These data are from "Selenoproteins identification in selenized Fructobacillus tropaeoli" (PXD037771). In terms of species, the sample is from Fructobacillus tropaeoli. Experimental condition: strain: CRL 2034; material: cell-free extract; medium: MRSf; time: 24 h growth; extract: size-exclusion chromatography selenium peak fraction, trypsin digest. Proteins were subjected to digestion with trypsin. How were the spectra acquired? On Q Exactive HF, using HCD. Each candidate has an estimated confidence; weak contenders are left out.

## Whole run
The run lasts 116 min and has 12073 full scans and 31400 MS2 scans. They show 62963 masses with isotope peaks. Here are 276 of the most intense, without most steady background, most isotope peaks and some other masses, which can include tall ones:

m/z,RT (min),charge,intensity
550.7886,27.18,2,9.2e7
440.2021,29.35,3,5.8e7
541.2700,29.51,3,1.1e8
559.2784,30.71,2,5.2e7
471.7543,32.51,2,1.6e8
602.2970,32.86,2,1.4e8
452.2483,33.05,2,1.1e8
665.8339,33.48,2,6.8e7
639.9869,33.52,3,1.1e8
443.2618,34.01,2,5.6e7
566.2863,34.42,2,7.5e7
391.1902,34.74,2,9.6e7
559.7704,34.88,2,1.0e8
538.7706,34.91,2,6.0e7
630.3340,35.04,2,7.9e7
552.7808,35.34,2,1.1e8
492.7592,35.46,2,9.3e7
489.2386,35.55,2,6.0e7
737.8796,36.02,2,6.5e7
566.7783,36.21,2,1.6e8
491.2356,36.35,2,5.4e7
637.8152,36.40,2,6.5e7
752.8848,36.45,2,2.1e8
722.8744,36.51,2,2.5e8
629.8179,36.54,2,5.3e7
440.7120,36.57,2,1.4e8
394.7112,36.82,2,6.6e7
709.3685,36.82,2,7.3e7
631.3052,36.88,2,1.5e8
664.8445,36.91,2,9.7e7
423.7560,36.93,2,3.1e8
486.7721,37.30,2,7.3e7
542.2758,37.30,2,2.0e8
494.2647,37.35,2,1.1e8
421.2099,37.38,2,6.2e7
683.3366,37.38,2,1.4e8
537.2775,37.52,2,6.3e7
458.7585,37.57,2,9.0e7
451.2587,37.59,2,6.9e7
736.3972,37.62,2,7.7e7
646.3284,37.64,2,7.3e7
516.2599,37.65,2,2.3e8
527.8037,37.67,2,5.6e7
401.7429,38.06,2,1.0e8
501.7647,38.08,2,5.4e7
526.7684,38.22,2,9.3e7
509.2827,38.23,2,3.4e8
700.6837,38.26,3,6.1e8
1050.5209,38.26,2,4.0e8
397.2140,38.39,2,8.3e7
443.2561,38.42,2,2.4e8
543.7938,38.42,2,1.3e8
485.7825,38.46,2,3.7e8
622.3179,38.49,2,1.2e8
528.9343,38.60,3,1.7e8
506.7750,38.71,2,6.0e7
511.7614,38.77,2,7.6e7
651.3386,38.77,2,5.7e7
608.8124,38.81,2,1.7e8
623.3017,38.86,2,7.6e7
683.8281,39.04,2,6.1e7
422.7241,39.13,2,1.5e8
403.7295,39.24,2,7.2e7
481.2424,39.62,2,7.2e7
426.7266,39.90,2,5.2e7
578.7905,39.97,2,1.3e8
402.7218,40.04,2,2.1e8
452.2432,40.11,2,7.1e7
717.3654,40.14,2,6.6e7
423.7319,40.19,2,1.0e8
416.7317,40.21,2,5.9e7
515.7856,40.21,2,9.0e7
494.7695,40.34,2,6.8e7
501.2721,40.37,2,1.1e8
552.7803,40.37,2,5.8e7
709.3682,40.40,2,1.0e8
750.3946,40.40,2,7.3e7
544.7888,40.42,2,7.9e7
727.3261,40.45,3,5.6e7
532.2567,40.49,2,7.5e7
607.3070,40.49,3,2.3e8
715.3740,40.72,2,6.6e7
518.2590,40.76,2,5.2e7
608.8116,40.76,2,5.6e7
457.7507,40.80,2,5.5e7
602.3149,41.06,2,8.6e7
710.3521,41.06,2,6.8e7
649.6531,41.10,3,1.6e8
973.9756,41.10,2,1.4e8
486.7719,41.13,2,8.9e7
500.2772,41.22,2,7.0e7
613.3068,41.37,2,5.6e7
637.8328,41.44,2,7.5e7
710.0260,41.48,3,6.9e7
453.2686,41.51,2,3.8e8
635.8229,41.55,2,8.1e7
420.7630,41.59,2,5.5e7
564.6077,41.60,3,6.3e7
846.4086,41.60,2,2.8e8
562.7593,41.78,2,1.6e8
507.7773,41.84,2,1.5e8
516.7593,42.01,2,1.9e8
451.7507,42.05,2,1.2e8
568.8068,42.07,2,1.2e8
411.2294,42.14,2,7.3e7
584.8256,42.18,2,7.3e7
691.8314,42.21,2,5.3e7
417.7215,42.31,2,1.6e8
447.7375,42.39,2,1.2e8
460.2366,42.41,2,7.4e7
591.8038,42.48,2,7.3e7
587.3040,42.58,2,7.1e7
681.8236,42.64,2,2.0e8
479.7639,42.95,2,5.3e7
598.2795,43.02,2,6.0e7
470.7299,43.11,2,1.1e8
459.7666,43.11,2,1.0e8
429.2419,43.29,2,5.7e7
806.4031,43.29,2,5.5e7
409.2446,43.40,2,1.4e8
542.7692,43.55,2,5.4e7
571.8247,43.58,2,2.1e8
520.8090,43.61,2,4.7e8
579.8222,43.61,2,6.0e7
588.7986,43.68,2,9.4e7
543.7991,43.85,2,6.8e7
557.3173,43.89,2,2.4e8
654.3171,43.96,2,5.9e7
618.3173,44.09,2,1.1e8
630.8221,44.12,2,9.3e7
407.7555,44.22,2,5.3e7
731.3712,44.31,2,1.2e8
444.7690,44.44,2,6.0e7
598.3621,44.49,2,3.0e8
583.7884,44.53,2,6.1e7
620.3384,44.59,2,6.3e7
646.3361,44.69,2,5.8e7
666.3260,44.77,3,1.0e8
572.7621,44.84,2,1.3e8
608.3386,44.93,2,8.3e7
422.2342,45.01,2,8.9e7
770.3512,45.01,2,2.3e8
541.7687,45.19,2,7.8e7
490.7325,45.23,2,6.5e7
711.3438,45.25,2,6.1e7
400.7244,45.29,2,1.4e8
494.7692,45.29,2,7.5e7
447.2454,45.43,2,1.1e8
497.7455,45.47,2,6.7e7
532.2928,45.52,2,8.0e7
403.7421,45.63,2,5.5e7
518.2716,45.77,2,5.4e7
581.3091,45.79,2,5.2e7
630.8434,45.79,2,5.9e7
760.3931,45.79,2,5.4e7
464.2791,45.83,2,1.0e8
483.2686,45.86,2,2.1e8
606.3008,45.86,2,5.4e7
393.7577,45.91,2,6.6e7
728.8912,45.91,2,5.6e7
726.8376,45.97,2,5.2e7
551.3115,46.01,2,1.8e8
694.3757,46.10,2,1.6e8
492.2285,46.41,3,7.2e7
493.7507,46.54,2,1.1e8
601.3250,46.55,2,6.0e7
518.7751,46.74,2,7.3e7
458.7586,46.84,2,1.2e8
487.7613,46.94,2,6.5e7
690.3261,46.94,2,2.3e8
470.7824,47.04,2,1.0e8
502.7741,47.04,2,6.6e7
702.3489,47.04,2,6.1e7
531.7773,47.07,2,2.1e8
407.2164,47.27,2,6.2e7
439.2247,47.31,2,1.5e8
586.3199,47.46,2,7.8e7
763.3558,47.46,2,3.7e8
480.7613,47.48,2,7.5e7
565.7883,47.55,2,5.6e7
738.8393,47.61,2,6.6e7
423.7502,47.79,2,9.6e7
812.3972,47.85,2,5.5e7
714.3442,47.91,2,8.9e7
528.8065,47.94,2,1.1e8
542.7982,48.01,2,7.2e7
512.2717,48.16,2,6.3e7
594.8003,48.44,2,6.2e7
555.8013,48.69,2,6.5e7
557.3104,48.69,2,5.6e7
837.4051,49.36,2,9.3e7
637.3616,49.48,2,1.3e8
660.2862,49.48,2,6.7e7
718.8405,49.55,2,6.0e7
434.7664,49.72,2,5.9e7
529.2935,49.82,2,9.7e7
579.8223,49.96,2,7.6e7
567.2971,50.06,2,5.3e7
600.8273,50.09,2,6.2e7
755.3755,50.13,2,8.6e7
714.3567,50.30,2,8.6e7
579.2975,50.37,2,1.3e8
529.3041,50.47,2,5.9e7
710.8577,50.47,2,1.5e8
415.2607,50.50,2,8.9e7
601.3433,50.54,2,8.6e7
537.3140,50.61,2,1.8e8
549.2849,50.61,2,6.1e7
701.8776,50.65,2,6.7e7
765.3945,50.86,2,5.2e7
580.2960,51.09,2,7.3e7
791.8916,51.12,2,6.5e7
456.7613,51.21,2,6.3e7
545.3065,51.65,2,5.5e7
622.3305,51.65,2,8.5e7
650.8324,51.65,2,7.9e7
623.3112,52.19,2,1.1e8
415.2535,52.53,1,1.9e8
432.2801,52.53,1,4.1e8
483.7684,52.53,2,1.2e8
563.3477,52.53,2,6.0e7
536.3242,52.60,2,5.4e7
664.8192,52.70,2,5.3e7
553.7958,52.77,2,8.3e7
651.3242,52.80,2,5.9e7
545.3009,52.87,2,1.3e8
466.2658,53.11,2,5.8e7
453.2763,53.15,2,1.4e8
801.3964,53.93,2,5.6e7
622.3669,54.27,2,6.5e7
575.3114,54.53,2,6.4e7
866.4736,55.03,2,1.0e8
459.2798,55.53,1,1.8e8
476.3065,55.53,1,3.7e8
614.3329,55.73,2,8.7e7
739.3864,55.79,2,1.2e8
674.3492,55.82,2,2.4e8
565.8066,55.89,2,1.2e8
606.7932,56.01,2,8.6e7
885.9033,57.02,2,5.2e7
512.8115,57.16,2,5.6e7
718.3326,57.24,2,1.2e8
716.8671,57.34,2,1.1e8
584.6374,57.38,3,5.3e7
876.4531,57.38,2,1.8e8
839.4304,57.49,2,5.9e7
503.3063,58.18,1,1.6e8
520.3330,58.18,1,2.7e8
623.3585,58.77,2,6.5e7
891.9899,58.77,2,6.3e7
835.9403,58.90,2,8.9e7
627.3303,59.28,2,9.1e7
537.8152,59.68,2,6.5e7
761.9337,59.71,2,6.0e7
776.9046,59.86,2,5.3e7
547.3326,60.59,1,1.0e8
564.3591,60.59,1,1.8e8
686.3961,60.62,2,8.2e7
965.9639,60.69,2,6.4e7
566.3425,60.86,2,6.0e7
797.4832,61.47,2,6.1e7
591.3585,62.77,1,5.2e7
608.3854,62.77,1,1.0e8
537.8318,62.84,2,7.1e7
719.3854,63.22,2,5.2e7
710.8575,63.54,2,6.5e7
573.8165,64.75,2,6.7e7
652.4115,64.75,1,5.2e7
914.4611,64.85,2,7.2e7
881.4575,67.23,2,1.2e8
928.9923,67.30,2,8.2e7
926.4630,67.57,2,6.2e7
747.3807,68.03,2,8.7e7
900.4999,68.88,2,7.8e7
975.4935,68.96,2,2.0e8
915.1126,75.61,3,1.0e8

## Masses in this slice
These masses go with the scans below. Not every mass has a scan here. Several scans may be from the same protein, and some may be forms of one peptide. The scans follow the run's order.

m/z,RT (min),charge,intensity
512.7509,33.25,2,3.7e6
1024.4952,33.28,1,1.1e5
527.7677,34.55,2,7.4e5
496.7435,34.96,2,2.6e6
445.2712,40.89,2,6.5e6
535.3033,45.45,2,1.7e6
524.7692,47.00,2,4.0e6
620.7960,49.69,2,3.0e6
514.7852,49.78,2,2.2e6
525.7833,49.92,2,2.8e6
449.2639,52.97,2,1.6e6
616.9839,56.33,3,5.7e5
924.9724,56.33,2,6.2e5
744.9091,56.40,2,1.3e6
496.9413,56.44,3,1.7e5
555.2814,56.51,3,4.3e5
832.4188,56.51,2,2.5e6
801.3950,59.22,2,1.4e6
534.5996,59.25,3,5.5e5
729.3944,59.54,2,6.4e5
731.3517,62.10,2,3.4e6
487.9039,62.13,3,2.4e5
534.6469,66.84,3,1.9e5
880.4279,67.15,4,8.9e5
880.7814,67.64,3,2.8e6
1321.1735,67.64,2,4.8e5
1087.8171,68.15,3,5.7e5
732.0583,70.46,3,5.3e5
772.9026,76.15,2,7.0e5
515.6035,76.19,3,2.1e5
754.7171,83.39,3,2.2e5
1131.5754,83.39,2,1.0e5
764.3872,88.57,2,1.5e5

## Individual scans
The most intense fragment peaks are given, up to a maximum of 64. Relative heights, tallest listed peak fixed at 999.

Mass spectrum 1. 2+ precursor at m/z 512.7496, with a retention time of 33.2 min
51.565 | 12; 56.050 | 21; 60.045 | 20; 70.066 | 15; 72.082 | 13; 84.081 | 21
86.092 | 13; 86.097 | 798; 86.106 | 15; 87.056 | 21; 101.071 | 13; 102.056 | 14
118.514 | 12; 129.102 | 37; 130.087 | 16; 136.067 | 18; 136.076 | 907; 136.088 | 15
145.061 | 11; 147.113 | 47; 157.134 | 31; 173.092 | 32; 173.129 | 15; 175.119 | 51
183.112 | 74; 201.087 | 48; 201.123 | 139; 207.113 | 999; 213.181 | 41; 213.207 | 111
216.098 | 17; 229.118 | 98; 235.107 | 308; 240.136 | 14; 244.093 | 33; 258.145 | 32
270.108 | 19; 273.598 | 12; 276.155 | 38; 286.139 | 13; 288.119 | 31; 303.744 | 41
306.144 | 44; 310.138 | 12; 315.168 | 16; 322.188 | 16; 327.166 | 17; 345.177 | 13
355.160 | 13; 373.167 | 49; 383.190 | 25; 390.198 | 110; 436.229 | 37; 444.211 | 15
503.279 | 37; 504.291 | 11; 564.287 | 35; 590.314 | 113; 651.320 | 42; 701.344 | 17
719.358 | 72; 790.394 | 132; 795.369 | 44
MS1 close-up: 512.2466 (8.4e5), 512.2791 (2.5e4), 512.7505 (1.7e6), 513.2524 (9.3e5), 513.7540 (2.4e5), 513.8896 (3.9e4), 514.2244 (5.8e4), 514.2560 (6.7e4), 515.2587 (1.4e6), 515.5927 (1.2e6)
Best hit: AYAESLNEK, probability 99%
Assignments: 60.045: S immonium, 84.081: K-17 immonium, 86.097: L/I immonium, 87.056: N immonium, 102.056: E immonium, 129.102: y1-18, 130.087: y1-17, 136.076: Y immonium, 147.113: y1, 173.092: internal-AE-28, 173.129: internal-SL-28, 183.112: internal-SL-18, 201.087: internal-AE, 201.123: internal-SL, 207.113: a2, 216.098: internal-NE-28, 235.107: b2, 244.093: internal-NE, 258.145: y2-18, 270.108: internal-AES-18, 276.155: y2, 288.119: internal-AES, 306.144: b3, 315.168: internal-SLN, 373.167: y3-17, 390.198: y3, 444.211: internal-ESLN, 503.279: y4, 590.314: y5, 701.344: y6-18, 719.358: y6, 790.394: y7

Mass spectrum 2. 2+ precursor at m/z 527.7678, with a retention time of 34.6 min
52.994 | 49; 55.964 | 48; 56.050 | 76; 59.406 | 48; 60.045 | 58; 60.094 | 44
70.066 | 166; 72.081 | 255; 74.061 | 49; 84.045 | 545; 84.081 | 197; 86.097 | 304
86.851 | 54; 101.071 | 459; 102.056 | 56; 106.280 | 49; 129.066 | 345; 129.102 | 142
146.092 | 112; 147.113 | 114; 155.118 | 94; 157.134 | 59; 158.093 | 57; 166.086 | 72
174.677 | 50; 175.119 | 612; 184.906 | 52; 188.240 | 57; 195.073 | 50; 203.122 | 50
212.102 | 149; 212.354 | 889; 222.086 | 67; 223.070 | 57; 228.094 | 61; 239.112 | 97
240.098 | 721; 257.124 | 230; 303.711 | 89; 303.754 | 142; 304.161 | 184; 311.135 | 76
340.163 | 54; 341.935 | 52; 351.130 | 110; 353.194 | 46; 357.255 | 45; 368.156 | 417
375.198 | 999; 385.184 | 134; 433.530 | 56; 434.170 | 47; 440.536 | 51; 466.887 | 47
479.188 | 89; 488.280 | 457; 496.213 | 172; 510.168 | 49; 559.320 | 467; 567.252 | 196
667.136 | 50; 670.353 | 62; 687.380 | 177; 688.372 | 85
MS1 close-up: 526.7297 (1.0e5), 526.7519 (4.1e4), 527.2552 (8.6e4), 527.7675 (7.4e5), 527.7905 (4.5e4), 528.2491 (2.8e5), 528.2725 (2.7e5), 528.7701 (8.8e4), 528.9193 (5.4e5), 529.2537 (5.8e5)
Best hit: [Gln->pyro-Glu]-QQQQAIAER, probability 99%
Assignments: 84.045: a1, 86.097: L/I immonium, 101.071: Q immonium, 102.056: E immonium, 158.093: y1-17, 175.119: y1, 212.102: a2, 222.086: b2-18, 223.070: b2-17, 240.098: b2, 257.124: internal-QQ, 304.161: y2, 340.163: a3, 351.130: b3-17, 368.156: b3, 375.198: y3, 385.184: internal-QQQ, 479.188: b4-17, 488.280: y4, 496.213: b4, 559.320: y5, 567.252: b5, 670.353: y6-17, 687.380: y6

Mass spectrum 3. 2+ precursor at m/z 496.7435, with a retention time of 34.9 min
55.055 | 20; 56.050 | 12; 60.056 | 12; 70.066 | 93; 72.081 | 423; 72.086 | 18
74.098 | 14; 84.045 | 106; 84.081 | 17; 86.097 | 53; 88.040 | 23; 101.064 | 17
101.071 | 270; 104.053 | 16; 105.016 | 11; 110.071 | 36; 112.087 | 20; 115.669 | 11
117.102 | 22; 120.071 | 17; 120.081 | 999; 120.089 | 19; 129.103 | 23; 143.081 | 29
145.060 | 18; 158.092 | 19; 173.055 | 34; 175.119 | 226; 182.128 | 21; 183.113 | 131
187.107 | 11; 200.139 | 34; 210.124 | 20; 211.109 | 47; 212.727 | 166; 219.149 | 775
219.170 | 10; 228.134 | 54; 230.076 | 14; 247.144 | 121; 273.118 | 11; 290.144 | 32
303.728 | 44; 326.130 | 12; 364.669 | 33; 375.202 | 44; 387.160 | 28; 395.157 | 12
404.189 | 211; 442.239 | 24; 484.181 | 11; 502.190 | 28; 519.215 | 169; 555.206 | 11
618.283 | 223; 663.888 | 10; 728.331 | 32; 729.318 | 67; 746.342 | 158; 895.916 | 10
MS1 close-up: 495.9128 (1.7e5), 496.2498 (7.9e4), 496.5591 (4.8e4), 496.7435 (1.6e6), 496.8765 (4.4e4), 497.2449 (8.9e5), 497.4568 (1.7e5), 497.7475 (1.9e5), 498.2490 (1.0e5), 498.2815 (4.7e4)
Best hit: FVQVDNDR, probability 99%
Assignments: 72.081: V immonium, 84.045: Q-17 immonium, 88.040: D immonium, 101.071: Q immonium, 112.087: R-17 immonium, 120.081: F immonium, 158.092: y1-17, 175.119: y1, 200.139: internal-VQ-28, 219.149: a2, 228.134: internal-VQ, 230.076: internal-DN, 247.144: b2, 273.118: y2-17, 290.144: y2, 364.669: y6-18^2, 375.202: b3, 387.160: y3-17, 404.189: y3, 502.190: y4-17, 519.215: y4, 618.283: y5, 728.331: y6-18, 729.318: y6-17, 746.342: y6

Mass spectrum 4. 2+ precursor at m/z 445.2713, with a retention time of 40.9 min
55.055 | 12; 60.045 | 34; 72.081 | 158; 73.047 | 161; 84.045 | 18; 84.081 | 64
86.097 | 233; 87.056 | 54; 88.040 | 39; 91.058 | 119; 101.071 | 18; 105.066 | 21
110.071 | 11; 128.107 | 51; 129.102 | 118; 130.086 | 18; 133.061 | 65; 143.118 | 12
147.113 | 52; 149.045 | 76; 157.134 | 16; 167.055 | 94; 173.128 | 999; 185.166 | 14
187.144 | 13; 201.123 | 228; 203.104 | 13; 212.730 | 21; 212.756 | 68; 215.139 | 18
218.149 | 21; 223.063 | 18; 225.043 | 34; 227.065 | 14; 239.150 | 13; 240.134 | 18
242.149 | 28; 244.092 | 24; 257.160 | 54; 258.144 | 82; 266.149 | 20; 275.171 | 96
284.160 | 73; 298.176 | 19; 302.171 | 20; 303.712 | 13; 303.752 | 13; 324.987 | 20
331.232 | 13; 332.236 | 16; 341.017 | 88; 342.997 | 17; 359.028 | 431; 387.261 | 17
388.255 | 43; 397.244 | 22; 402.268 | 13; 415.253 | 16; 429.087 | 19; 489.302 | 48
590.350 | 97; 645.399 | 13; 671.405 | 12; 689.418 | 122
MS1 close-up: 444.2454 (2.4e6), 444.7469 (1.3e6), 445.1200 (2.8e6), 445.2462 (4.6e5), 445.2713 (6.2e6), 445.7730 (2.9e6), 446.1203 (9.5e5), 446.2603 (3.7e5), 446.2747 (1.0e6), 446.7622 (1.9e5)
Best hit: SIVTTIQK, probability 99%
Assignments: 60.045: a1, 72.081: V immonium, 84.045: Q-17 immonium, 84.081: K-17 immonium, 86.097: L/I immonium, 101.071: Q immonium, 129.102: y1-18, 130.086: y1-17, 147.113: y1, 173.128: a2, 187.144: internal-TI-28, 201.123: b2, 203.104: internal-TT, 215.139: internal-TI, 242.149: internal-IQ, 257.160: y2-18, 258.144: y2-17, 275.171: y2, 284.160: internal-VTT-18, 302.171: internal-VTT, 388.255: y3, 415.253: internal-IVTT, 489.302: y4, 590.350: y5, 671.405: y6-18, 689.418: y6

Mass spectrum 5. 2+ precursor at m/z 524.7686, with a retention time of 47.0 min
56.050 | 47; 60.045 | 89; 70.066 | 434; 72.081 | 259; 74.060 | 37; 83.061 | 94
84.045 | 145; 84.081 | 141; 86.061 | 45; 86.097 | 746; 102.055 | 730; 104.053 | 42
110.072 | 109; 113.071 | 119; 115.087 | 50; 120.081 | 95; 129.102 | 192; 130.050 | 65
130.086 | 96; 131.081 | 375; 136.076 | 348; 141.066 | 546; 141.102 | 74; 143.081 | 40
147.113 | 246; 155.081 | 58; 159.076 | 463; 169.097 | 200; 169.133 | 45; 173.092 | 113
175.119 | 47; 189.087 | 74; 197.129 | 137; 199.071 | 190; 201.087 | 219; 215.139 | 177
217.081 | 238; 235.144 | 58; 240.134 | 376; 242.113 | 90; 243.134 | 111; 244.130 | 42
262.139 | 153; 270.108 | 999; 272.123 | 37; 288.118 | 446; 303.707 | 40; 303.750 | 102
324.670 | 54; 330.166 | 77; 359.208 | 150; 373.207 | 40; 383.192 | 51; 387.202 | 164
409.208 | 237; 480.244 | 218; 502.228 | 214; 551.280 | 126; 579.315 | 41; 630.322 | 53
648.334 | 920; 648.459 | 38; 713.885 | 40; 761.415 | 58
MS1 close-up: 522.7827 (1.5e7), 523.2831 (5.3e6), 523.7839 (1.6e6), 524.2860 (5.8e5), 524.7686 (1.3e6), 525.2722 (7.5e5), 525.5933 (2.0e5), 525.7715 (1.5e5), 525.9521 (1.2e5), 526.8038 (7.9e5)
Best hit: ASELPAAFDK, probability 99%
Assignments: 60.045: S immonium, 70.066: P immonium, 84.045: E-18 immonium, 84.081: K-17 immonium, 86.097: L/I immonium, 102.055: E immonium, 115.087: internal-AA-28, 120.081: F immonium, 129.102: y1-18, 130.086: y1-17, 131.081: a2, 141.066: b2-18, 141.102: internal-PA-28, 143.081: internal-AA, 147.113: y1, 159.076: b2, 169.097: internal-PA, 189.087: internal-SE-28, 199.071: internal-SE-18, 215.139: internal-EL-28, 217.081: internal-SE, 240.134: internal-PAA, 243.134: internal-EL, 244.130: y2-18, 262.139: y2, 270.108: b3-18, 288.118: b3, 324.670: y6^2, 330.166: internal-SEL, 383.192: b4-18, 387.202: internal-PAAF, 409.208: y3, 480.244: y4, 502.228: internal-PAAFD, 551.280: y5, 630.322: y6-18, 648.334: y6, 761.415: y7

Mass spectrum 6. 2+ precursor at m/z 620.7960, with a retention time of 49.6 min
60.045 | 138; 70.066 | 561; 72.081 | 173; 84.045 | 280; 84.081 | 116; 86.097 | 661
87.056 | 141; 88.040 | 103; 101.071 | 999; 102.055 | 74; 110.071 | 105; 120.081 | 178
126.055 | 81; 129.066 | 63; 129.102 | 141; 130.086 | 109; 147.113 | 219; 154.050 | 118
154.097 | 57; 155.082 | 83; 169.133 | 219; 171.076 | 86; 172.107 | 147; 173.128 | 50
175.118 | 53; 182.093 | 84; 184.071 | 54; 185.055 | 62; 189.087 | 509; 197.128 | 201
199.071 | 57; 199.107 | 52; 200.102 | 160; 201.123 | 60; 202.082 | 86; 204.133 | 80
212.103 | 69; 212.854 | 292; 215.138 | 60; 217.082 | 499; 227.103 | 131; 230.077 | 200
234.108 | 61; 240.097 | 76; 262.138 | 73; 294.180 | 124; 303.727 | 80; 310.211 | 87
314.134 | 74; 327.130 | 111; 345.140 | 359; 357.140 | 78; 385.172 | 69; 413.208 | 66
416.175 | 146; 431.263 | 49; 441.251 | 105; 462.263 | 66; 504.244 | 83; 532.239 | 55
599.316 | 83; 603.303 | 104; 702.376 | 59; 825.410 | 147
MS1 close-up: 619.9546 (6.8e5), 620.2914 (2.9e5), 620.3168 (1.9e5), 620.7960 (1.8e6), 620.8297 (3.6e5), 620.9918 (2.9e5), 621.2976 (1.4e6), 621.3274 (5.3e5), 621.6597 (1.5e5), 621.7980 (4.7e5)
Best hit: SEQAPESAFFK, probability 99%
Assignments: 60.045: a1, 70.066: P immonium, 84.045: E-18 immonium, 84.081: K-17 immonium, 101.071: Q immonium, 102.055: E immonium, 120.081: F immonium, 129.102: y1-18, 130.086: y1-17, 147.113: y1, 189.087: a2, 199.071: b2-18, 217.082: b2, 294.180: y2, 314.134: internal-PES, 327.130: b3-18, 345.140: b3, 385.172: internal-APES, 413.208: y7^2, 416.175: b4, 441.251: y3, 504.244: y9-17^2, 532.239: internal-PESAF, 599.316: y5, 825.410: y7

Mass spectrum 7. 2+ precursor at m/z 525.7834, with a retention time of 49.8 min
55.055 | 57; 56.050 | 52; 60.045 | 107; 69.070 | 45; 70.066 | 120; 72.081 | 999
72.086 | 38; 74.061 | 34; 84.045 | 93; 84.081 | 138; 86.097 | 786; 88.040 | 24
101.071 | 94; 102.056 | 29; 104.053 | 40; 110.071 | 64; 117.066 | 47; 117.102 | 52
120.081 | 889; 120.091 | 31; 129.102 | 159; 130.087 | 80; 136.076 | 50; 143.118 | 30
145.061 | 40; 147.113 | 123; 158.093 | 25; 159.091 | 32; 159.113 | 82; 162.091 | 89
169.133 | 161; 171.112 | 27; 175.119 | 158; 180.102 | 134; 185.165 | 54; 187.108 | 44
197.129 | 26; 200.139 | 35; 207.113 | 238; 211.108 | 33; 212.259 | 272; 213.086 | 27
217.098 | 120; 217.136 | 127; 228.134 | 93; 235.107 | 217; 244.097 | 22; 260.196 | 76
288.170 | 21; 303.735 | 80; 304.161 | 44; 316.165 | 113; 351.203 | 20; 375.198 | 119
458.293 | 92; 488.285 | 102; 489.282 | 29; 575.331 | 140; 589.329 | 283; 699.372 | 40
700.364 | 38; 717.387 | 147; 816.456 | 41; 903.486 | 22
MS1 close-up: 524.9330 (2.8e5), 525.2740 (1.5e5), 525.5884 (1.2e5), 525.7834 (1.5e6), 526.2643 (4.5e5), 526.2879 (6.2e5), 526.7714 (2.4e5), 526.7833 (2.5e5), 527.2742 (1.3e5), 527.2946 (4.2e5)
Best hit: FSVQTLAER, probability 99%
Assignments: 60.045: S immonium, 72.081: V immonium, 74.061: T immonium, 84.045: E-18 immonium, 86.097: L/I immonium, 101.071: Q immonium, 102.056: E immonium, 120.081: F immonium, 158.093: y1-17, 159.113: internal-SV-28, 175.119: y1, 187.108: internal-SV, 200.139: internal-VQ-28, 207.113: a2, 217.098: b2-18, 228.134: internal-VQ, 235.107: b2, 304.161: y2, 316.165: b3-18, 375.198: y3, 488.285: y4, 589.329: y5, 699.372: y6-18, 700.364: y6-17, 717.387: y6, 816.456: y7, 903.486: y8

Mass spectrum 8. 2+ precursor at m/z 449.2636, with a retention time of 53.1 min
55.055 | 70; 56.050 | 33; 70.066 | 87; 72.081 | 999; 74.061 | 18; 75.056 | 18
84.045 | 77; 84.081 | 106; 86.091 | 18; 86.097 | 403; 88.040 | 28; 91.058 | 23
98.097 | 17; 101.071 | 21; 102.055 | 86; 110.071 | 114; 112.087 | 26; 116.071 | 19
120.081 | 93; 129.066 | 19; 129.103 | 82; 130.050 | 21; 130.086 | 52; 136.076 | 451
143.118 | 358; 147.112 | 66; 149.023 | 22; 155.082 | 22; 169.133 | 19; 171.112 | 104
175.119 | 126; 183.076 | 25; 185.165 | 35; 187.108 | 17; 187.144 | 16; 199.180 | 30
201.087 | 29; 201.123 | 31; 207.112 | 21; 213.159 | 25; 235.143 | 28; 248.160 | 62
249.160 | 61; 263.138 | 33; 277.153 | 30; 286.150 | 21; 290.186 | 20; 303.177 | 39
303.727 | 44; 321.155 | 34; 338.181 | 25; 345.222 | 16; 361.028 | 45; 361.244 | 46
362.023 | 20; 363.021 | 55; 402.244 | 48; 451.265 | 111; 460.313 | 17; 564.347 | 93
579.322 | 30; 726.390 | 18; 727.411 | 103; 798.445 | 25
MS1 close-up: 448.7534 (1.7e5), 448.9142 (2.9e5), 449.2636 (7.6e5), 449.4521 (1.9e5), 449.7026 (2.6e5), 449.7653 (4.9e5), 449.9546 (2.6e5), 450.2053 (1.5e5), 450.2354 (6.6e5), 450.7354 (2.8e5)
Best hit: VAYLLYR, probability 99%
Assignments: 72.081: V immonium, 86.097: L/I immonium, 112.087: R-17 immonium, 136.076: Y immonium, 143.118: a2, 171.112: b2, 175.119: y1, 249.160: internal-YL-28, 277.153: internal-YL, 321.155: y2-17, 338.181: y2, 451.265: y3, 564.347: y4, 727.411: y5, 798.445: y6

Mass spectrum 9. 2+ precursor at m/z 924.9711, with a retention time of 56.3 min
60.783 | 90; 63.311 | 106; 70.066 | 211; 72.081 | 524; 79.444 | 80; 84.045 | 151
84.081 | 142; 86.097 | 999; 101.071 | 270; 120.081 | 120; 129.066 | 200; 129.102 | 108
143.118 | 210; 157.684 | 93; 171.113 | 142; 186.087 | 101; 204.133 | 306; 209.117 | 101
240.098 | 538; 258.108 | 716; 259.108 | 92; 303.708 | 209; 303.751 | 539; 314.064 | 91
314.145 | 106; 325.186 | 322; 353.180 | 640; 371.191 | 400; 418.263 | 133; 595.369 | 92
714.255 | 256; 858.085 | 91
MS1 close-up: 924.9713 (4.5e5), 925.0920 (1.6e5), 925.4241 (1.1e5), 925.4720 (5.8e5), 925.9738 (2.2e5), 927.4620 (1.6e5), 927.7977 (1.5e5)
Best hit: EQLVNEQAYLDQTLGK, probability 90%
Assignments: 72.081: V immonium, 84.045: E-18 immonium, 84.081: K-17 immonium, 86.097: L/I immonium, 101.071: Q immonium, 129.102: y1-18, 143.118: internal-LG-28, 171.113: internal-LG, 204.133: y2, 240.098: b2-18, 258.108: b2, 353.180: b3-18, 371.191: b3, 418.263: y4

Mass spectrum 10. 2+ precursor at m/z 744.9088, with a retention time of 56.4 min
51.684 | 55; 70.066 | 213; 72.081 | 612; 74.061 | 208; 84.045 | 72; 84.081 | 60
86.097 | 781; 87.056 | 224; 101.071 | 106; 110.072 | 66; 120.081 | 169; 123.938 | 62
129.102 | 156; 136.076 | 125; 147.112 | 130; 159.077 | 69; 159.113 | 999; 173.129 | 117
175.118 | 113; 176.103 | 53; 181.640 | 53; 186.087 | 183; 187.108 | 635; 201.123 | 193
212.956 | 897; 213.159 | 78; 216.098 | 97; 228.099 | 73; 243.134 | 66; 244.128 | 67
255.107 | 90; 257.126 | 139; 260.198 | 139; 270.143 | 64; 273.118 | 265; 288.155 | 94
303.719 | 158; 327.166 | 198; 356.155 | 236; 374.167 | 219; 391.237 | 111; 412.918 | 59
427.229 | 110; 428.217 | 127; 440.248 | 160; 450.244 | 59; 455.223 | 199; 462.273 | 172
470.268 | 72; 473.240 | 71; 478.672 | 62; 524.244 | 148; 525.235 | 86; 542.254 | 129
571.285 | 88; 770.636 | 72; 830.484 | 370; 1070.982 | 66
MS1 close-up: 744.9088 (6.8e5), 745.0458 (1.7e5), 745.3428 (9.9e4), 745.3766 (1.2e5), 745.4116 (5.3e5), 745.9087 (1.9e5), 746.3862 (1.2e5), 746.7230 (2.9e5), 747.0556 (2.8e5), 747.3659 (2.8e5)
Best hit: SVTGNTVPASIAMLK, probability 99%
Assignments: 70.066: P immonium, 72.081: V immonium, 74.061: T immonium, 84.081: K-17 immonium, 86.097: L/I immonium, 87.056: N immonium, 129.102: y1-18, 147.112: y1, 159.077: internal-TG, 159.113: a2, 173.129: internal-VT-28, 187.108: b2, 201.123: internal-VT, 216.098: internal-NT, 255.107: internal-TGN-18, 260.198: y2, 270.143: b3-18, 273.118: internal-TGN, 288.155: b3, 327.166: b4-18, 374.167: internal-TGNT, 391.237: y3, 440.248: internal-PASIA, 462.273: y4, 542.254: b6-18, 830.484: y8

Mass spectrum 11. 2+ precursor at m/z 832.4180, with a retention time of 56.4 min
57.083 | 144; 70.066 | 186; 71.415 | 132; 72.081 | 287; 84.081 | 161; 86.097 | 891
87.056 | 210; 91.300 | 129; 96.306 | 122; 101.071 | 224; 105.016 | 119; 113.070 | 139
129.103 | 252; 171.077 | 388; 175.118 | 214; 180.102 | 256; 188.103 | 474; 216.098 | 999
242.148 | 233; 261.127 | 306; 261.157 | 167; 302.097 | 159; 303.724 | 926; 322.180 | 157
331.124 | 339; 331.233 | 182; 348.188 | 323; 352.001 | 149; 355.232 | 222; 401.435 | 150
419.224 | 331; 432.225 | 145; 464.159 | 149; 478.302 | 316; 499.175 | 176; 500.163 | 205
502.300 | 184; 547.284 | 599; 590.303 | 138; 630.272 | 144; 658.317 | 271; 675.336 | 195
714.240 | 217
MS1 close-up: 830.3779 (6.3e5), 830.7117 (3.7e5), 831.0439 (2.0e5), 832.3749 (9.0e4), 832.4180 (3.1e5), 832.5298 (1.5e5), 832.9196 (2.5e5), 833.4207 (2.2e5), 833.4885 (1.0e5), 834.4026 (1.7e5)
Best hit: NTDADLLFVQGAAGSGK, probability 90%
Assignments: 72.081: V immonium, 84.081: K-17 immonium, 86.097: L/I immonium, 87.056: a1, 101.071: Q immonium, 129.103: y1-18, 188.103: a2, 216.098: b2, 302.097: internal-DAD, 331.124: b3, 348.188: y4, 419.224: y5, 432.225: internal-FVQG, 499.175: b5-18, 500.163: b5-17, 547.284: y7, 630.272: b6, 658.317: y8-17, 675.336: y8

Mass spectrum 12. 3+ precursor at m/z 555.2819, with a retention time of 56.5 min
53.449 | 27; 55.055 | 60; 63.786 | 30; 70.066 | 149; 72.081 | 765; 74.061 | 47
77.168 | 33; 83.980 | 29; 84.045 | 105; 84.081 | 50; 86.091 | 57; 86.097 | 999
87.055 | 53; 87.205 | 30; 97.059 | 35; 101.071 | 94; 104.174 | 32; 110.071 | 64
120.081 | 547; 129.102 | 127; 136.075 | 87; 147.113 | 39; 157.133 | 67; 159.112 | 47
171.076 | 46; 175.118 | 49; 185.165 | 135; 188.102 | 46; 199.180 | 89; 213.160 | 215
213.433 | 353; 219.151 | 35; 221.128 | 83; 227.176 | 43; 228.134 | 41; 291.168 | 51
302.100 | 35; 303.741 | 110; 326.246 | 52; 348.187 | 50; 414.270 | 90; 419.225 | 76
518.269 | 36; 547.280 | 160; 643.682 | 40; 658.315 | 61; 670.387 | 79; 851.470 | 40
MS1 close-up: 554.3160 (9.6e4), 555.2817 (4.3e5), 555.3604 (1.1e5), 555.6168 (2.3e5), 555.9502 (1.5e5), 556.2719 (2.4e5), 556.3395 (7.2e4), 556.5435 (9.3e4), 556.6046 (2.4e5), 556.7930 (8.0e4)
The same neutral mass as scan 11, in a different charge state and at about the same time. Shared peaks include scan 11's y4, y5 and y7.
Best hit: NTDADLLFVQGAAGSGK, probability 90%
Assignments: 72.081: V immonium, 74.061: y1^2, 84.045: Q-17 immonium, 84.081: K-17 immonium, 86.097: L/I immonium, 87.055: a1, 101.071: Q immonium, 120.081: F immonium, 129.102: y1-18, 147.113: y1, 188.102: a2, 199.180: internal-LL-28, 227.176: internal-LL, 228.134: internal-VQ, 291.168: y3, 302.100: internal-DAD, 348.187: y4, 419.225: y5, 547.280: y7, 658.315: y8-17

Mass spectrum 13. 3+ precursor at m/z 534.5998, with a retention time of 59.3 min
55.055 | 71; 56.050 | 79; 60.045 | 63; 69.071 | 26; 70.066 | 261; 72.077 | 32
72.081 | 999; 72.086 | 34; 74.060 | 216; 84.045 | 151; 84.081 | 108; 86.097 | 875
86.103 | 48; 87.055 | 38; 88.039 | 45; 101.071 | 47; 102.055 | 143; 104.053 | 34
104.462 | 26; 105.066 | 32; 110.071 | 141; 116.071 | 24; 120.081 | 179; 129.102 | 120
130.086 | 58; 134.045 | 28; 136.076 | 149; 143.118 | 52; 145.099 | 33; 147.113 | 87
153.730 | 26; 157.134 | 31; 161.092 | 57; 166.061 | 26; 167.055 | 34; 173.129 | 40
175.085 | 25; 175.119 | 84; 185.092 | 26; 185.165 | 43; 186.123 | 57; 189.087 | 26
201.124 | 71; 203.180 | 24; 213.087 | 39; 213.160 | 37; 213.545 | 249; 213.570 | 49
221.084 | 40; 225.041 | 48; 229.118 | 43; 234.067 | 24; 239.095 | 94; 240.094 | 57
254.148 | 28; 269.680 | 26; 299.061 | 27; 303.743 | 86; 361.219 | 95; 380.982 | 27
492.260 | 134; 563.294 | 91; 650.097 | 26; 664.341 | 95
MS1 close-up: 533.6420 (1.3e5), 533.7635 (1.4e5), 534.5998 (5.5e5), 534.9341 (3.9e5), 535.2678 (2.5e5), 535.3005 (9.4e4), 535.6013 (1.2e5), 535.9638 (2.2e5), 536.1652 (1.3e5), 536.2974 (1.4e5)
Best hit: TSTYSGIVETAMSVR, probability 90%
Assignments: 60.045: S immonium, 72.081: V immonium, 74.060: a1, 84.045: E-18 immonium, 86.097: L/I immonium, 102.055: E immonium, 104.053: M immonium, 136.076: Y immonium, 161.092: a2, 175.119: y1, 185.165: internal-IV-28, 189.087: b2, 201.124: internal-VE-28, 213.160: internal-IV, 229.118: internal-VE, 361.219: y3, 492.260: y4, 563.294: y5, 664.341: y6

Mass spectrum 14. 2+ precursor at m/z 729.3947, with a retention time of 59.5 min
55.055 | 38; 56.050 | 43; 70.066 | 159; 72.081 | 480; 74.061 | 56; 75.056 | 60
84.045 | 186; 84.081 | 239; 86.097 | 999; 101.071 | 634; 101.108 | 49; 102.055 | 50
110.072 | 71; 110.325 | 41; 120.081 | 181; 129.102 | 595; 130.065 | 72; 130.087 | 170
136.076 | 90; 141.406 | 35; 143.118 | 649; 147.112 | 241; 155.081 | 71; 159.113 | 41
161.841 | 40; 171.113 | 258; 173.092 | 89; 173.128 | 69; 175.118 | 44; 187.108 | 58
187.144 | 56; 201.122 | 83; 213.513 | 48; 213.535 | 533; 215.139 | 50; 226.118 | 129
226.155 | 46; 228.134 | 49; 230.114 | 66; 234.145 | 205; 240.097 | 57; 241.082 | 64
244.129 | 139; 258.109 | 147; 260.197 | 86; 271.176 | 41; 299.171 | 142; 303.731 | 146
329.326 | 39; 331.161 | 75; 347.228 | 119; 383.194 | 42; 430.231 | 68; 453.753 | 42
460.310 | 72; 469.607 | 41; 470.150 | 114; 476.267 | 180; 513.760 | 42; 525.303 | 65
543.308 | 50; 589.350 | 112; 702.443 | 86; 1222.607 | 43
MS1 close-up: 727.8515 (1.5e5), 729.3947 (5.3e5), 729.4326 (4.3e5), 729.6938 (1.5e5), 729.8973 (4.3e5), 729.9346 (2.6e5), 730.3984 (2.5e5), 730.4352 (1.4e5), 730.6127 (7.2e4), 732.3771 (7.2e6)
Best hit: GIQEGGDVLIELSK, probability 99%
Assignments: 72.081: V immonium, 84.045: E-18 immonium, 84.081: K-17 immonium, 86.097: L/I immonium, 101.071: Q immonium, 101.108: K immonium, 102.055: E immonium, 129.102: y1-18, 130.087: y1-17, 143.118: a2, 147.112: y1, 171.113: b2, 173.128: internal-LS-28, 201.122: internal-LS, 230.114: internal-QE-28, 234.145: y2, 240.097: internal-QE-18, 258.109: internal-QE, 271.176: a3, 299.171: b3, 347.228: y3, 476.267: y4, 589.350: y5, 702.443: y6

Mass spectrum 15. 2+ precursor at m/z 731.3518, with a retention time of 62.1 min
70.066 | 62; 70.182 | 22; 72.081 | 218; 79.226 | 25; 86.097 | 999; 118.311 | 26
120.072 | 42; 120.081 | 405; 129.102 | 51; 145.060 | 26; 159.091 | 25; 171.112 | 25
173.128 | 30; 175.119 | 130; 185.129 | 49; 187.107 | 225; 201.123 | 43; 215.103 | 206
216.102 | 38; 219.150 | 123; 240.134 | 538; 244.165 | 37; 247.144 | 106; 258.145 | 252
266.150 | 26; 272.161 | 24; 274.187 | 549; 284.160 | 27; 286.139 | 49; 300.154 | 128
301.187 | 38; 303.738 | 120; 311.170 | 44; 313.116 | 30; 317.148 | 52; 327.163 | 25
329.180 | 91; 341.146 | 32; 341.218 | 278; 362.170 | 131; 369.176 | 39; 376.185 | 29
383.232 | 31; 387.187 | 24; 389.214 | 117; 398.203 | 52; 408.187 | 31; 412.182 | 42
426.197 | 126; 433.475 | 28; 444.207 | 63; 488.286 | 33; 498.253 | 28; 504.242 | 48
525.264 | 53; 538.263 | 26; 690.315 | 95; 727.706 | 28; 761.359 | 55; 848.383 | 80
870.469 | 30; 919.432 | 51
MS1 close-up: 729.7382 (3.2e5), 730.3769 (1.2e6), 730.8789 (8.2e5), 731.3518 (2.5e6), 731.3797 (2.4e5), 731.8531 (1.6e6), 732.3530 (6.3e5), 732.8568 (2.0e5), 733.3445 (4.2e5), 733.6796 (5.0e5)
Best hit: GSLADVASAWDDVR, probability 99%
Assignments: 72.081: V immonium, 86.097: L/I immonium, 145.060: b2, 159.091: W immonium, 171.112: internal-VA, 173.128: internal-SL-28, 175.119: y1, 185.129: internal-LA, 201.123: internal-SL, 240.134: b3-18, 258.145: b3, 272.161: internal-SLA, 274.187: y2, 286.139: internal-ADV, 300.154: internal-LAD, 301.187: a4, 311.170: b4-18, 329.180: b4, 387.187: internal-SLAD, 389.214: y3, 426.197: b5-18, 444.207: b5, 504.242: y4, 525.264: b6-18, 690.315: y5, 761.359: y6, 848.383: y7, 919.432: y8
Probably mixed in: DVFVEPEGVFPPK [z=2] - 215.103: b2, 244.165: y2, 341.218: y3, 362.170: b3, 488.286: y4, 870.469: y8

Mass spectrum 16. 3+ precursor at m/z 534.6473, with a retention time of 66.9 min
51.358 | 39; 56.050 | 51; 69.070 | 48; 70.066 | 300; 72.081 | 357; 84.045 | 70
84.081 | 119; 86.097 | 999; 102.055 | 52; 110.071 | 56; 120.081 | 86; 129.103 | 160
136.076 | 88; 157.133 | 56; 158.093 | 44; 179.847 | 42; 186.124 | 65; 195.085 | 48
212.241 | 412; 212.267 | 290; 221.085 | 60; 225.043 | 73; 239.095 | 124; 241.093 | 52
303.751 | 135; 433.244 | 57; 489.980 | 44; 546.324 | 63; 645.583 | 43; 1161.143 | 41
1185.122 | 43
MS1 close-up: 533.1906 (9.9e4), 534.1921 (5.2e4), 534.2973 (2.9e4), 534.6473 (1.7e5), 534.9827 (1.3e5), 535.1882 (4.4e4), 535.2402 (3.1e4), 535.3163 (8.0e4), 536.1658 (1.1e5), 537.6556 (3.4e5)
Best hit: KYDLPIINVITANK, probability 60% or other, probability 40%
Assignments: 70.066: P immonium, 72.081: V immonium, 84.081: K-17 immonium, 86.097: L/I immonium, 129.103: y1-18, 136.076: Y immonium, 433.244: y4, 546.324: y5

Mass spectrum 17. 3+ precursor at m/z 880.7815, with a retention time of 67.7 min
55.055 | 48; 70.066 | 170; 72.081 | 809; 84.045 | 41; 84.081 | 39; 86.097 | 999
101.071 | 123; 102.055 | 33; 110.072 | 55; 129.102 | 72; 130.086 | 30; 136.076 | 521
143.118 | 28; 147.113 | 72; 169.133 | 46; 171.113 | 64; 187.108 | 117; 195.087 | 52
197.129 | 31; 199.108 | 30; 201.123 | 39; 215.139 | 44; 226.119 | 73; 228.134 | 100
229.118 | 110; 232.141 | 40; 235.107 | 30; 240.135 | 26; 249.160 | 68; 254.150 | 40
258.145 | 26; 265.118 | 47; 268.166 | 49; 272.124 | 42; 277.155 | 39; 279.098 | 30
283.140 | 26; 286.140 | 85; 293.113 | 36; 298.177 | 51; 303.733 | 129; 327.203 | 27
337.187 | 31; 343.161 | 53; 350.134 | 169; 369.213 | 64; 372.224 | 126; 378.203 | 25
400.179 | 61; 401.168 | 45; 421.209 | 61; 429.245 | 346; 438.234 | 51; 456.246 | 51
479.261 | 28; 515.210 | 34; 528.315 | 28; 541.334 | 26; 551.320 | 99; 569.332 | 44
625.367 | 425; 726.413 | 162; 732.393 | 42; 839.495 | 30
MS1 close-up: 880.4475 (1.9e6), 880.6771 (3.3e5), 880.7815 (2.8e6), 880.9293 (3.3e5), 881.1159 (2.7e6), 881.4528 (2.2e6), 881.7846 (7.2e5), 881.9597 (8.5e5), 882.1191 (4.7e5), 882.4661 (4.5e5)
Best hit: TPVASIYYDGGLGDVEYLTPVGPQK isolated at M+1, probability 99%
Assignments: 70.066: P immonium, 72.081: V immonium, 84.045: E-18 immonium, 84.081: K-17 immonium, 86.097: L/I immonium, 101.071: Q immonium, 102.055: E immonium, 129.102: y1-18, 130.086: y1-17, 136.076: Y immonium, 147.113: y1, 169.133: internal-PV-28, 171.113: a2, 197.129: internal-PV, 199.108: b2, 201.123: internal-SI, 215.139: internal-LT, 226.119: internal-PQ, 228.134: internal-GGL, 229.118: internal-VE, 249.160: internal-IY-28, 254.150: internal-PVG, 258.145: y2-17, 265.118: internal-EY-28, 268.166: internal-PVA, 272.124: internal-GDV, 277.155: internal-IY, 279.098: internal-YD, 283.140: internal-GPQ, 286.140: internal-LGD, 293.113: internal-EY, 298.177: b3, 343.161: internal-DGGL, 369.213: b4, 372.224: y3, 378.203: internal-YLT, 401.168: internal-GDVE, 429.245: y4, 438.234: b5-18, 456.246: b5, 479.261: internal-PVGPQ, 528.315: y5, 541.334: a6, 551.320: b6-18, 569.332: b6, 625.367: y6, 726.413: y7, 732.393: b7, 839.495: y8

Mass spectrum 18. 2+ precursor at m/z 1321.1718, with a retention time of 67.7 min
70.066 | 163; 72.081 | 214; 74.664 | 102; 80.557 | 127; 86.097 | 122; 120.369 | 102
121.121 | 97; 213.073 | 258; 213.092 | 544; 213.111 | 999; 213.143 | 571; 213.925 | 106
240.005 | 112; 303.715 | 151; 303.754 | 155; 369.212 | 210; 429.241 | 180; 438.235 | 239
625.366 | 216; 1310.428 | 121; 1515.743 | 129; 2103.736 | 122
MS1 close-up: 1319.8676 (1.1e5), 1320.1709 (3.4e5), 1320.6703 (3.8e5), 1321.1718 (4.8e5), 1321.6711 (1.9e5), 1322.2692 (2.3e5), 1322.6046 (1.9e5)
Best hit: TPVASIYYDGGLGDVEYLTPVGPQK isolated at M+2, probability 60% or other, probability 40%
Assignments: 70.066: P immonium, 72.081: V immonium, 86.097: L/I immonium, 369.212: b4, 429.241: y4, 438.235: b5-18, 625.366: y6

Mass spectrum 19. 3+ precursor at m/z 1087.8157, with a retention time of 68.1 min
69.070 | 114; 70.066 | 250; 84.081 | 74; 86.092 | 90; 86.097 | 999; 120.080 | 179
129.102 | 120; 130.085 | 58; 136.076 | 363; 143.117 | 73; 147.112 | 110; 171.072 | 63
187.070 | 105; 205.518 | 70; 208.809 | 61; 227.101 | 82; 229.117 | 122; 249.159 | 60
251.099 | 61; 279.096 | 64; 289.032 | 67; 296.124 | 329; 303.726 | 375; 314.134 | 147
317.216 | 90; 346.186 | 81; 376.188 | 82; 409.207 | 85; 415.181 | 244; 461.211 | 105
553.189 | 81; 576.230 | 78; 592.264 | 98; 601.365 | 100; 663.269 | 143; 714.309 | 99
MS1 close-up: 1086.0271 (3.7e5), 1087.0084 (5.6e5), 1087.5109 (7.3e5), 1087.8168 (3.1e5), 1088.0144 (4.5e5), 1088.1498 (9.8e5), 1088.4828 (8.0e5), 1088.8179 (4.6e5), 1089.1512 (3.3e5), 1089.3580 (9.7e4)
Best hit: IDFTDPSEENQEPESIYIGLASYSDDNGR, probability 90%
Assignments: 70.066: P immonium, 86.097: L/I immonium, 120.080: F immonium, 136.076: Y immonium, 227.101: internal-EP, 229.117: b2, 296.124: internal-TDP-18, 314.134: internal-TDP, 346.186: y3, 376.188: b3, 461.211: y4, 576.230: y5, 592.264: b5, 663.269: y6

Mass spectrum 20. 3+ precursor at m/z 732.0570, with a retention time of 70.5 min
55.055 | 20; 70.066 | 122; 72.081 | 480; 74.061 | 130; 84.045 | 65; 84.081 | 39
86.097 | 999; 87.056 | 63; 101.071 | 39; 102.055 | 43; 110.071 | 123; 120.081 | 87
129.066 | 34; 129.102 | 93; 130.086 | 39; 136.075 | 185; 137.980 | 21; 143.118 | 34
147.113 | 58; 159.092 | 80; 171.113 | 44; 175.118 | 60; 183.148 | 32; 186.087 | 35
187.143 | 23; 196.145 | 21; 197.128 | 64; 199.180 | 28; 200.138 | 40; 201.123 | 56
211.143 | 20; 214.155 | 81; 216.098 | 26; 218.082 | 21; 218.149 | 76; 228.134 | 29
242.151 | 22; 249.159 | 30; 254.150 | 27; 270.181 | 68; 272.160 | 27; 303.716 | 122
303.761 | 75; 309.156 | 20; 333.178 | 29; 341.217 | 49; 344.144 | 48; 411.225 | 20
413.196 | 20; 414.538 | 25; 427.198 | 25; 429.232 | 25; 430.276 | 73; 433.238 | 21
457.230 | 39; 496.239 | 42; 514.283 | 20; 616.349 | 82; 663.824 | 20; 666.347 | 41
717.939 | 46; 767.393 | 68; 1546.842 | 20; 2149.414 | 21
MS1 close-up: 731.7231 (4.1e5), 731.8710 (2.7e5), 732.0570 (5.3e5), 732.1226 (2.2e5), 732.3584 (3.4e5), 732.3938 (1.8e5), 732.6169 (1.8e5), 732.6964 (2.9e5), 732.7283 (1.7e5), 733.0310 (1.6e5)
Best hit: IGVAFGSAGPGATNLLTGLYDAK isolated at M+1, probability 90%
Assignments: 70.066: P immonium, 72.081: V immonium, 74.061: y1^2, 84.081: K-17 immonium, 86.097: L/I immonium, 87.056: N immonium, 101.071: internal-AG-28, 120.081: F immonium, 129.066: internal-AG, 129.102: y1-18, 130.086: y1-17, 136.075: Y immonium, 143.118: a2, 147.113: y1, 171.113: b2, 200.138: y2-18, 201.123: y2-17, 216.098: internal-TN, 218.149: y2, 228.134: internal-NL, 254.150: internal-LTG-18, 270.181: b3, 272.160: internal-LTG, 333.178: y3, 341.217: b4, 496.239: y4, 666.347: y6, 767.393: y7

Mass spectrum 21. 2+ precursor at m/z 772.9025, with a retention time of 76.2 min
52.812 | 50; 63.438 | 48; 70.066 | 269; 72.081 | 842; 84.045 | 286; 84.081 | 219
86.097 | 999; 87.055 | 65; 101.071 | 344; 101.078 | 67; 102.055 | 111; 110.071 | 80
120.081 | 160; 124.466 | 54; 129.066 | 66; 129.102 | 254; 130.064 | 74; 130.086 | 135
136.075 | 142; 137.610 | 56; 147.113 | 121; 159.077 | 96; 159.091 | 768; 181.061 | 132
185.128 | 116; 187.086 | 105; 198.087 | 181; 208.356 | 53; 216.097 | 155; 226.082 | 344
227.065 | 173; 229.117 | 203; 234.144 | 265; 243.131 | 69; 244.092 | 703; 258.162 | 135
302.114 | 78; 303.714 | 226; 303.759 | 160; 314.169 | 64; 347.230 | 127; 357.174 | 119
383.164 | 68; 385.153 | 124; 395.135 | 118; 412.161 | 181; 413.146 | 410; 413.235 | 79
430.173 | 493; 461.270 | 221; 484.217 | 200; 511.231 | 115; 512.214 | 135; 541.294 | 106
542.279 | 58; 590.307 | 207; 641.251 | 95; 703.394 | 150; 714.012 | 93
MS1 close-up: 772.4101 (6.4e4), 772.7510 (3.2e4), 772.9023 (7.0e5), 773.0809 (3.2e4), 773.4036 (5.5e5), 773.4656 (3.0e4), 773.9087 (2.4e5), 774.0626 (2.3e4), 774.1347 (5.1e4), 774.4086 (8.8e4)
Best hit: QDWVELAIENLSK, probability 99%
Assignments: 72.081: V immonium, 84.045: E-18 immonium, 84.081: K-17 immonium, 86.097: L/I immonium, 87.055: N immonium, 101.071: a1, 102.055: E immonium, 129.102: y1-18, 130.086: y1-17, 147.113: y1, 159.091: W immonium, 185.128: internal-LA, 216.097: a2, 226.082: b2-18, 227.065: b2-17, 229.117: internal-VE, 234.144: y2, 243.131: internal-EL, 244.092: b2, 302.114: internal-DW, 314.169: internal-ELA, 347.230: y3, 357.174: internal-IEN, 412.161: b3-18, 413.146: b3-17, 413.235: internal-VELA, 430.173: b3, 461.270: y4, 511.231: b4-18, 512.214: b4-17, 590.307: y5, 641.251: b5-17, 703.394: y6

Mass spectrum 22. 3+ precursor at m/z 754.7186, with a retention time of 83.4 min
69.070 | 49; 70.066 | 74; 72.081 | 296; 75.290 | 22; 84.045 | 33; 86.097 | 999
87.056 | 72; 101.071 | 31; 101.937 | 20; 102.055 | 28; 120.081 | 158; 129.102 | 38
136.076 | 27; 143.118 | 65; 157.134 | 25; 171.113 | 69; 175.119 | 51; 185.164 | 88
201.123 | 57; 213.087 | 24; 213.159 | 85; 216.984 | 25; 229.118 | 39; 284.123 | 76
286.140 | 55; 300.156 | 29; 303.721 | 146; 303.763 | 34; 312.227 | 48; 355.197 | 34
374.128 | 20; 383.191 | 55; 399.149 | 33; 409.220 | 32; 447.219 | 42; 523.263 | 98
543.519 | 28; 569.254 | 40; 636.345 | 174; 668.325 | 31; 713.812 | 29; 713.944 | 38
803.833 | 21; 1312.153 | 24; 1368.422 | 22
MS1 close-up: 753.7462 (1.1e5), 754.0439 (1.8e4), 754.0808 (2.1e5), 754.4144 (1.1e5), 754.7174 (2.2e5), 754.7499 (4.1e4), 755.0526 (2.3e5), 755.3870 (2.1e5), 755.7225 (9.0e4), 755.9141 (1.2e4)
Best hit: VADPDAVFAIDIGDNIINSFR, probability 90%
Assignments: 70.066: P immonium, 72.081: V immonium, 86.097: L/I immonium, 87.056: N immonium, 120.081: F immonium, 143.118: a2, 171.113: b2, 175.119: y1, 201.123: internal-ID-28, 213.087: internal-DP, 229.118: internal-ID, 284.123: internal-ADP, 286.140: b3, 300.156: internal-AID, 355.197: a4, 383.191: b4, 399.149: internal-ADPD, 409.220: y3, 523.263: y4, 569.254: b6, 636.345: y5, 668.325: b7

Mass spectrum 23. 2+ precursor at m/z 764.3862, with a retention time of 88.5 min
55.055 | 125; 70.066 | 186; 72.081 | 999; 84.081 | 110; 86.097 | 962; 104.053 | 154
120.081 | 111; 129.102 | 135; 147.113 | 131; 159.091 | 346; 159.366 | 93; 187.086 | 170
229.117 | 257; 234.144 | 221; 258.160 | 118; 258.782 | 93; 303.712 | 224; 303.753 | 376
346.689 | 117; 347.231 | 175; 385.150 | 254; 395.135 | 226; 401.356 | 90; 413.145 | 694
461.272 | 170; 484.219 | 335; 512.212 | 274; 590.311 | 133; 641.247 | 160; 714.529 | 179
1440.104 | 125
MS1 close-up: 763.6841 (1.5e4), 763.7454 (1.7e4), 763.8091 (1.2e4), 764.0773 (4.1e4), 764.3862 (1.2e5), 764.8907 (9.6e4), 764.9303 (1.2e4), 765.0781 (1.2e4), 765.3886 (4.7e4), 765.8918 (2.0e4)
Against scan 21, the neutral mass is about 17.03 Da lighter. Shared peaks include scan 21's y1, y2, y3, y4 and y5. Shifted by that mass: that scan's b3 to 413.145.
Best hit: [Gln->pyro-Glu]-QDWVELAIENLSK, probability 99%
Assignments: 72.081: V immonium, 84.081: K-17 immonium, 86.097: L/I immonium, 129.102: y1-18, 147.113: y1, 159.091: W immonium, 229.117: internal-VE, 234.144: y2, 347.231: y3, 385.150: a3, 395.135: b3-18, 413.145: b3, 461.272: y4, 484.219: a4, 512.212: b4, 590.311: y5, 641.247: b5

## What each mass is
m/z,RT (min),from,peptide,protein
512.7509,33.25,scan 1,AYAESLNEK,DNA helicase IV (HelD) (A0ABM9MW83)
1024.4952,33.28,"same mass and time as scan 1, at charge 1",AYAESLNEK,DNA helicase IV (HelD) (A0ABM9MW83)
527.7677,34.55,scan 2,[Gln->pyro-Glu]-QQQQAIAER,DNA helicase IV (HelD) (A0ABM9MW83)
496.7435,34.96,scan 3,FVQVDNDR,Pyruvate oxidase (A0ABN9YQ60)
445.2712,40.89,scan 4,SIVTTIQK,DNA helicase IV (HelD) (A0ABM9MW83)
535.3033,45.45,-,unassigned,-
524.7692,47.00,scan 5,ASELPAAFDK,Pyruvate oxidase (A0ABN9YQ60)
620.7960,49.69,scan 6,SEQAPESAFFK,Pyruvate oxidase (A0ABN9YQ60)
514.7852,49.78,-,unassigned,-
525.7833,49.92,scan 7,FSVQTLAER,DNA helicase IV (HelD) (A0ABM9MW83)
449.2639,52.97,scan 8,VAYLLYR,DNA helicase IV (HelD) (A0ABM9MW83)
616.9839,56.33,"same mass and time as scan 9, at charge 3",EQLVNEQAYLDQTLGK,DNA helicase IV (HelD) (A0ABM9MW83)
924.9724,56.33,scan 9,EQLVNEQAYLDQTLGK,DNA helicase IV (HelD) (A0ABM9MW83)
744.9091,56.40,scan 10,SVTGNTVPASIAMLK,Pyruvate oxidase (A0ABN9YQ60)
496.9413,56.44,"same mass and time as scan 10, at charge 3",SVTGNTVPASIAMLK,Pyruvate oxidase (A0ABN9YQ60)
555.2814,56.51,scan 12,NTDADLLFVQGAAGSGK,DNA helicase IV (HelD) (A0ABM9MW83)
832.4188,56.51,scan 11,NTDADLLFVQGAAGSGK,DNA helicase IV (HelD) (A0ABM9MW83)
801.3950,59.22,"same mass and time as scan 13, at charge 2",TSTYSGIVETAMSVR,DNA helicase IV (HelD) (A0ABM9MW83)
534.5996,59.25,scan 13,TSTYSGIVETAMSVR,DNA helicase IV (HelD) (A0ABM9MW83)
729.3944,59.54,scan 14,GIQEGGDVLIELSK,Pyruvate oxidase (A0ABN9YQ60)
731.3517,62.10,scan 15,GSLADVASAWDDVR,DNA helicase IV (HelD) (A0ABM9MW83)
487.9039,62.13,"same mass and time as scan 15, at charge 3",GSLADVASAWDDVR,DNA helicase IV (HelD) (A0ABM9MW83)
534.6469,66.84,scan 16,KYDLPIINVITANK (uncertain),"Pyruvate oxidase (A0ABN9YQ60), if the peptide is right"
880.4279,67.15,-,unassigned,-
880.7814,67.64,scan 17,TPVASIYYDGGLGDVEYLTPVGPQK isolated at M+1,DNA helicase IV (HelD) (A0ABM9MW83)
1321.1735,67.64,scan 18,TPVASIYYDGGLGDVEYLTPVGPQK isolated at M+2 (uncertain),"DNA helicase IV (HelD) (A0ABM9MW83), if the peptide is right"
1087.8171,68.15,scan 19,IDFTDPSEENQEPESIYIGLASYSDDNGR,DNA helicase IV (HelD) (A0ABM9MW83)
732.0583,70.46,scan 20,IGVAFGSAGPGATNLLTGLYDAK isolated at M+1,Pyruvate oxidase (A0ABN9YQ60)
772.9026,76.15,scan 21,QDWVELAIENLSK,DNA helicase IV (HelD) (A0ABM9MW83)
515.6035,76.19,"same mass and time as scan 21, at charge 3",QDWVELAIENLSK,DNA helicase IV (HelD) (A0ABM9MW83)
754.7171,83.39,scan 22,VADPDAVFAIDIGDNIINSFR,Pyruvate oxidase (A0ABN9YQ60)
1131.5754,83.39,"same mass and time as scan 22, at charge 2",VADPDAVFAIDIGDNIINSFR,Pyruvate oxidase (A0ABN9YQ60)
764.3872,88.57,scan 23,[Gln->pyro-Glu]-QDWVELAIENLSK,DNA helicase IV (HelD) (A0ABM9MW83)

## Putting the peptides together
- Scans 1, 2, 4, 7, 8, 9, 11, 12, 13, 15, 17, 19, 21 and 23: 12 peptides of DNA helicase IV (HelD) (R53137_KAKDMLNK_00975, A0ABM9MW83). These scans cover residues 4-19, 36-49, 52-75, 101-129, 137-161, 206-213, 221-237, 245-251, 302-310, 335-343 and 401-413 of its 789 residues. Scan 18 may belong here too.
- Scans 3, 5, 6, 10, 14, 20 and 22: 7 peptides of Pyruvate oxidase (R53137_KAKDMLNK_00674, A0ABN9YQ60). These scans cover residues 2-16, 73-95, 220-233, 299-306, 334-344, 380-400 and 515-524 of its 607 residues. Scan 16 may belong here too.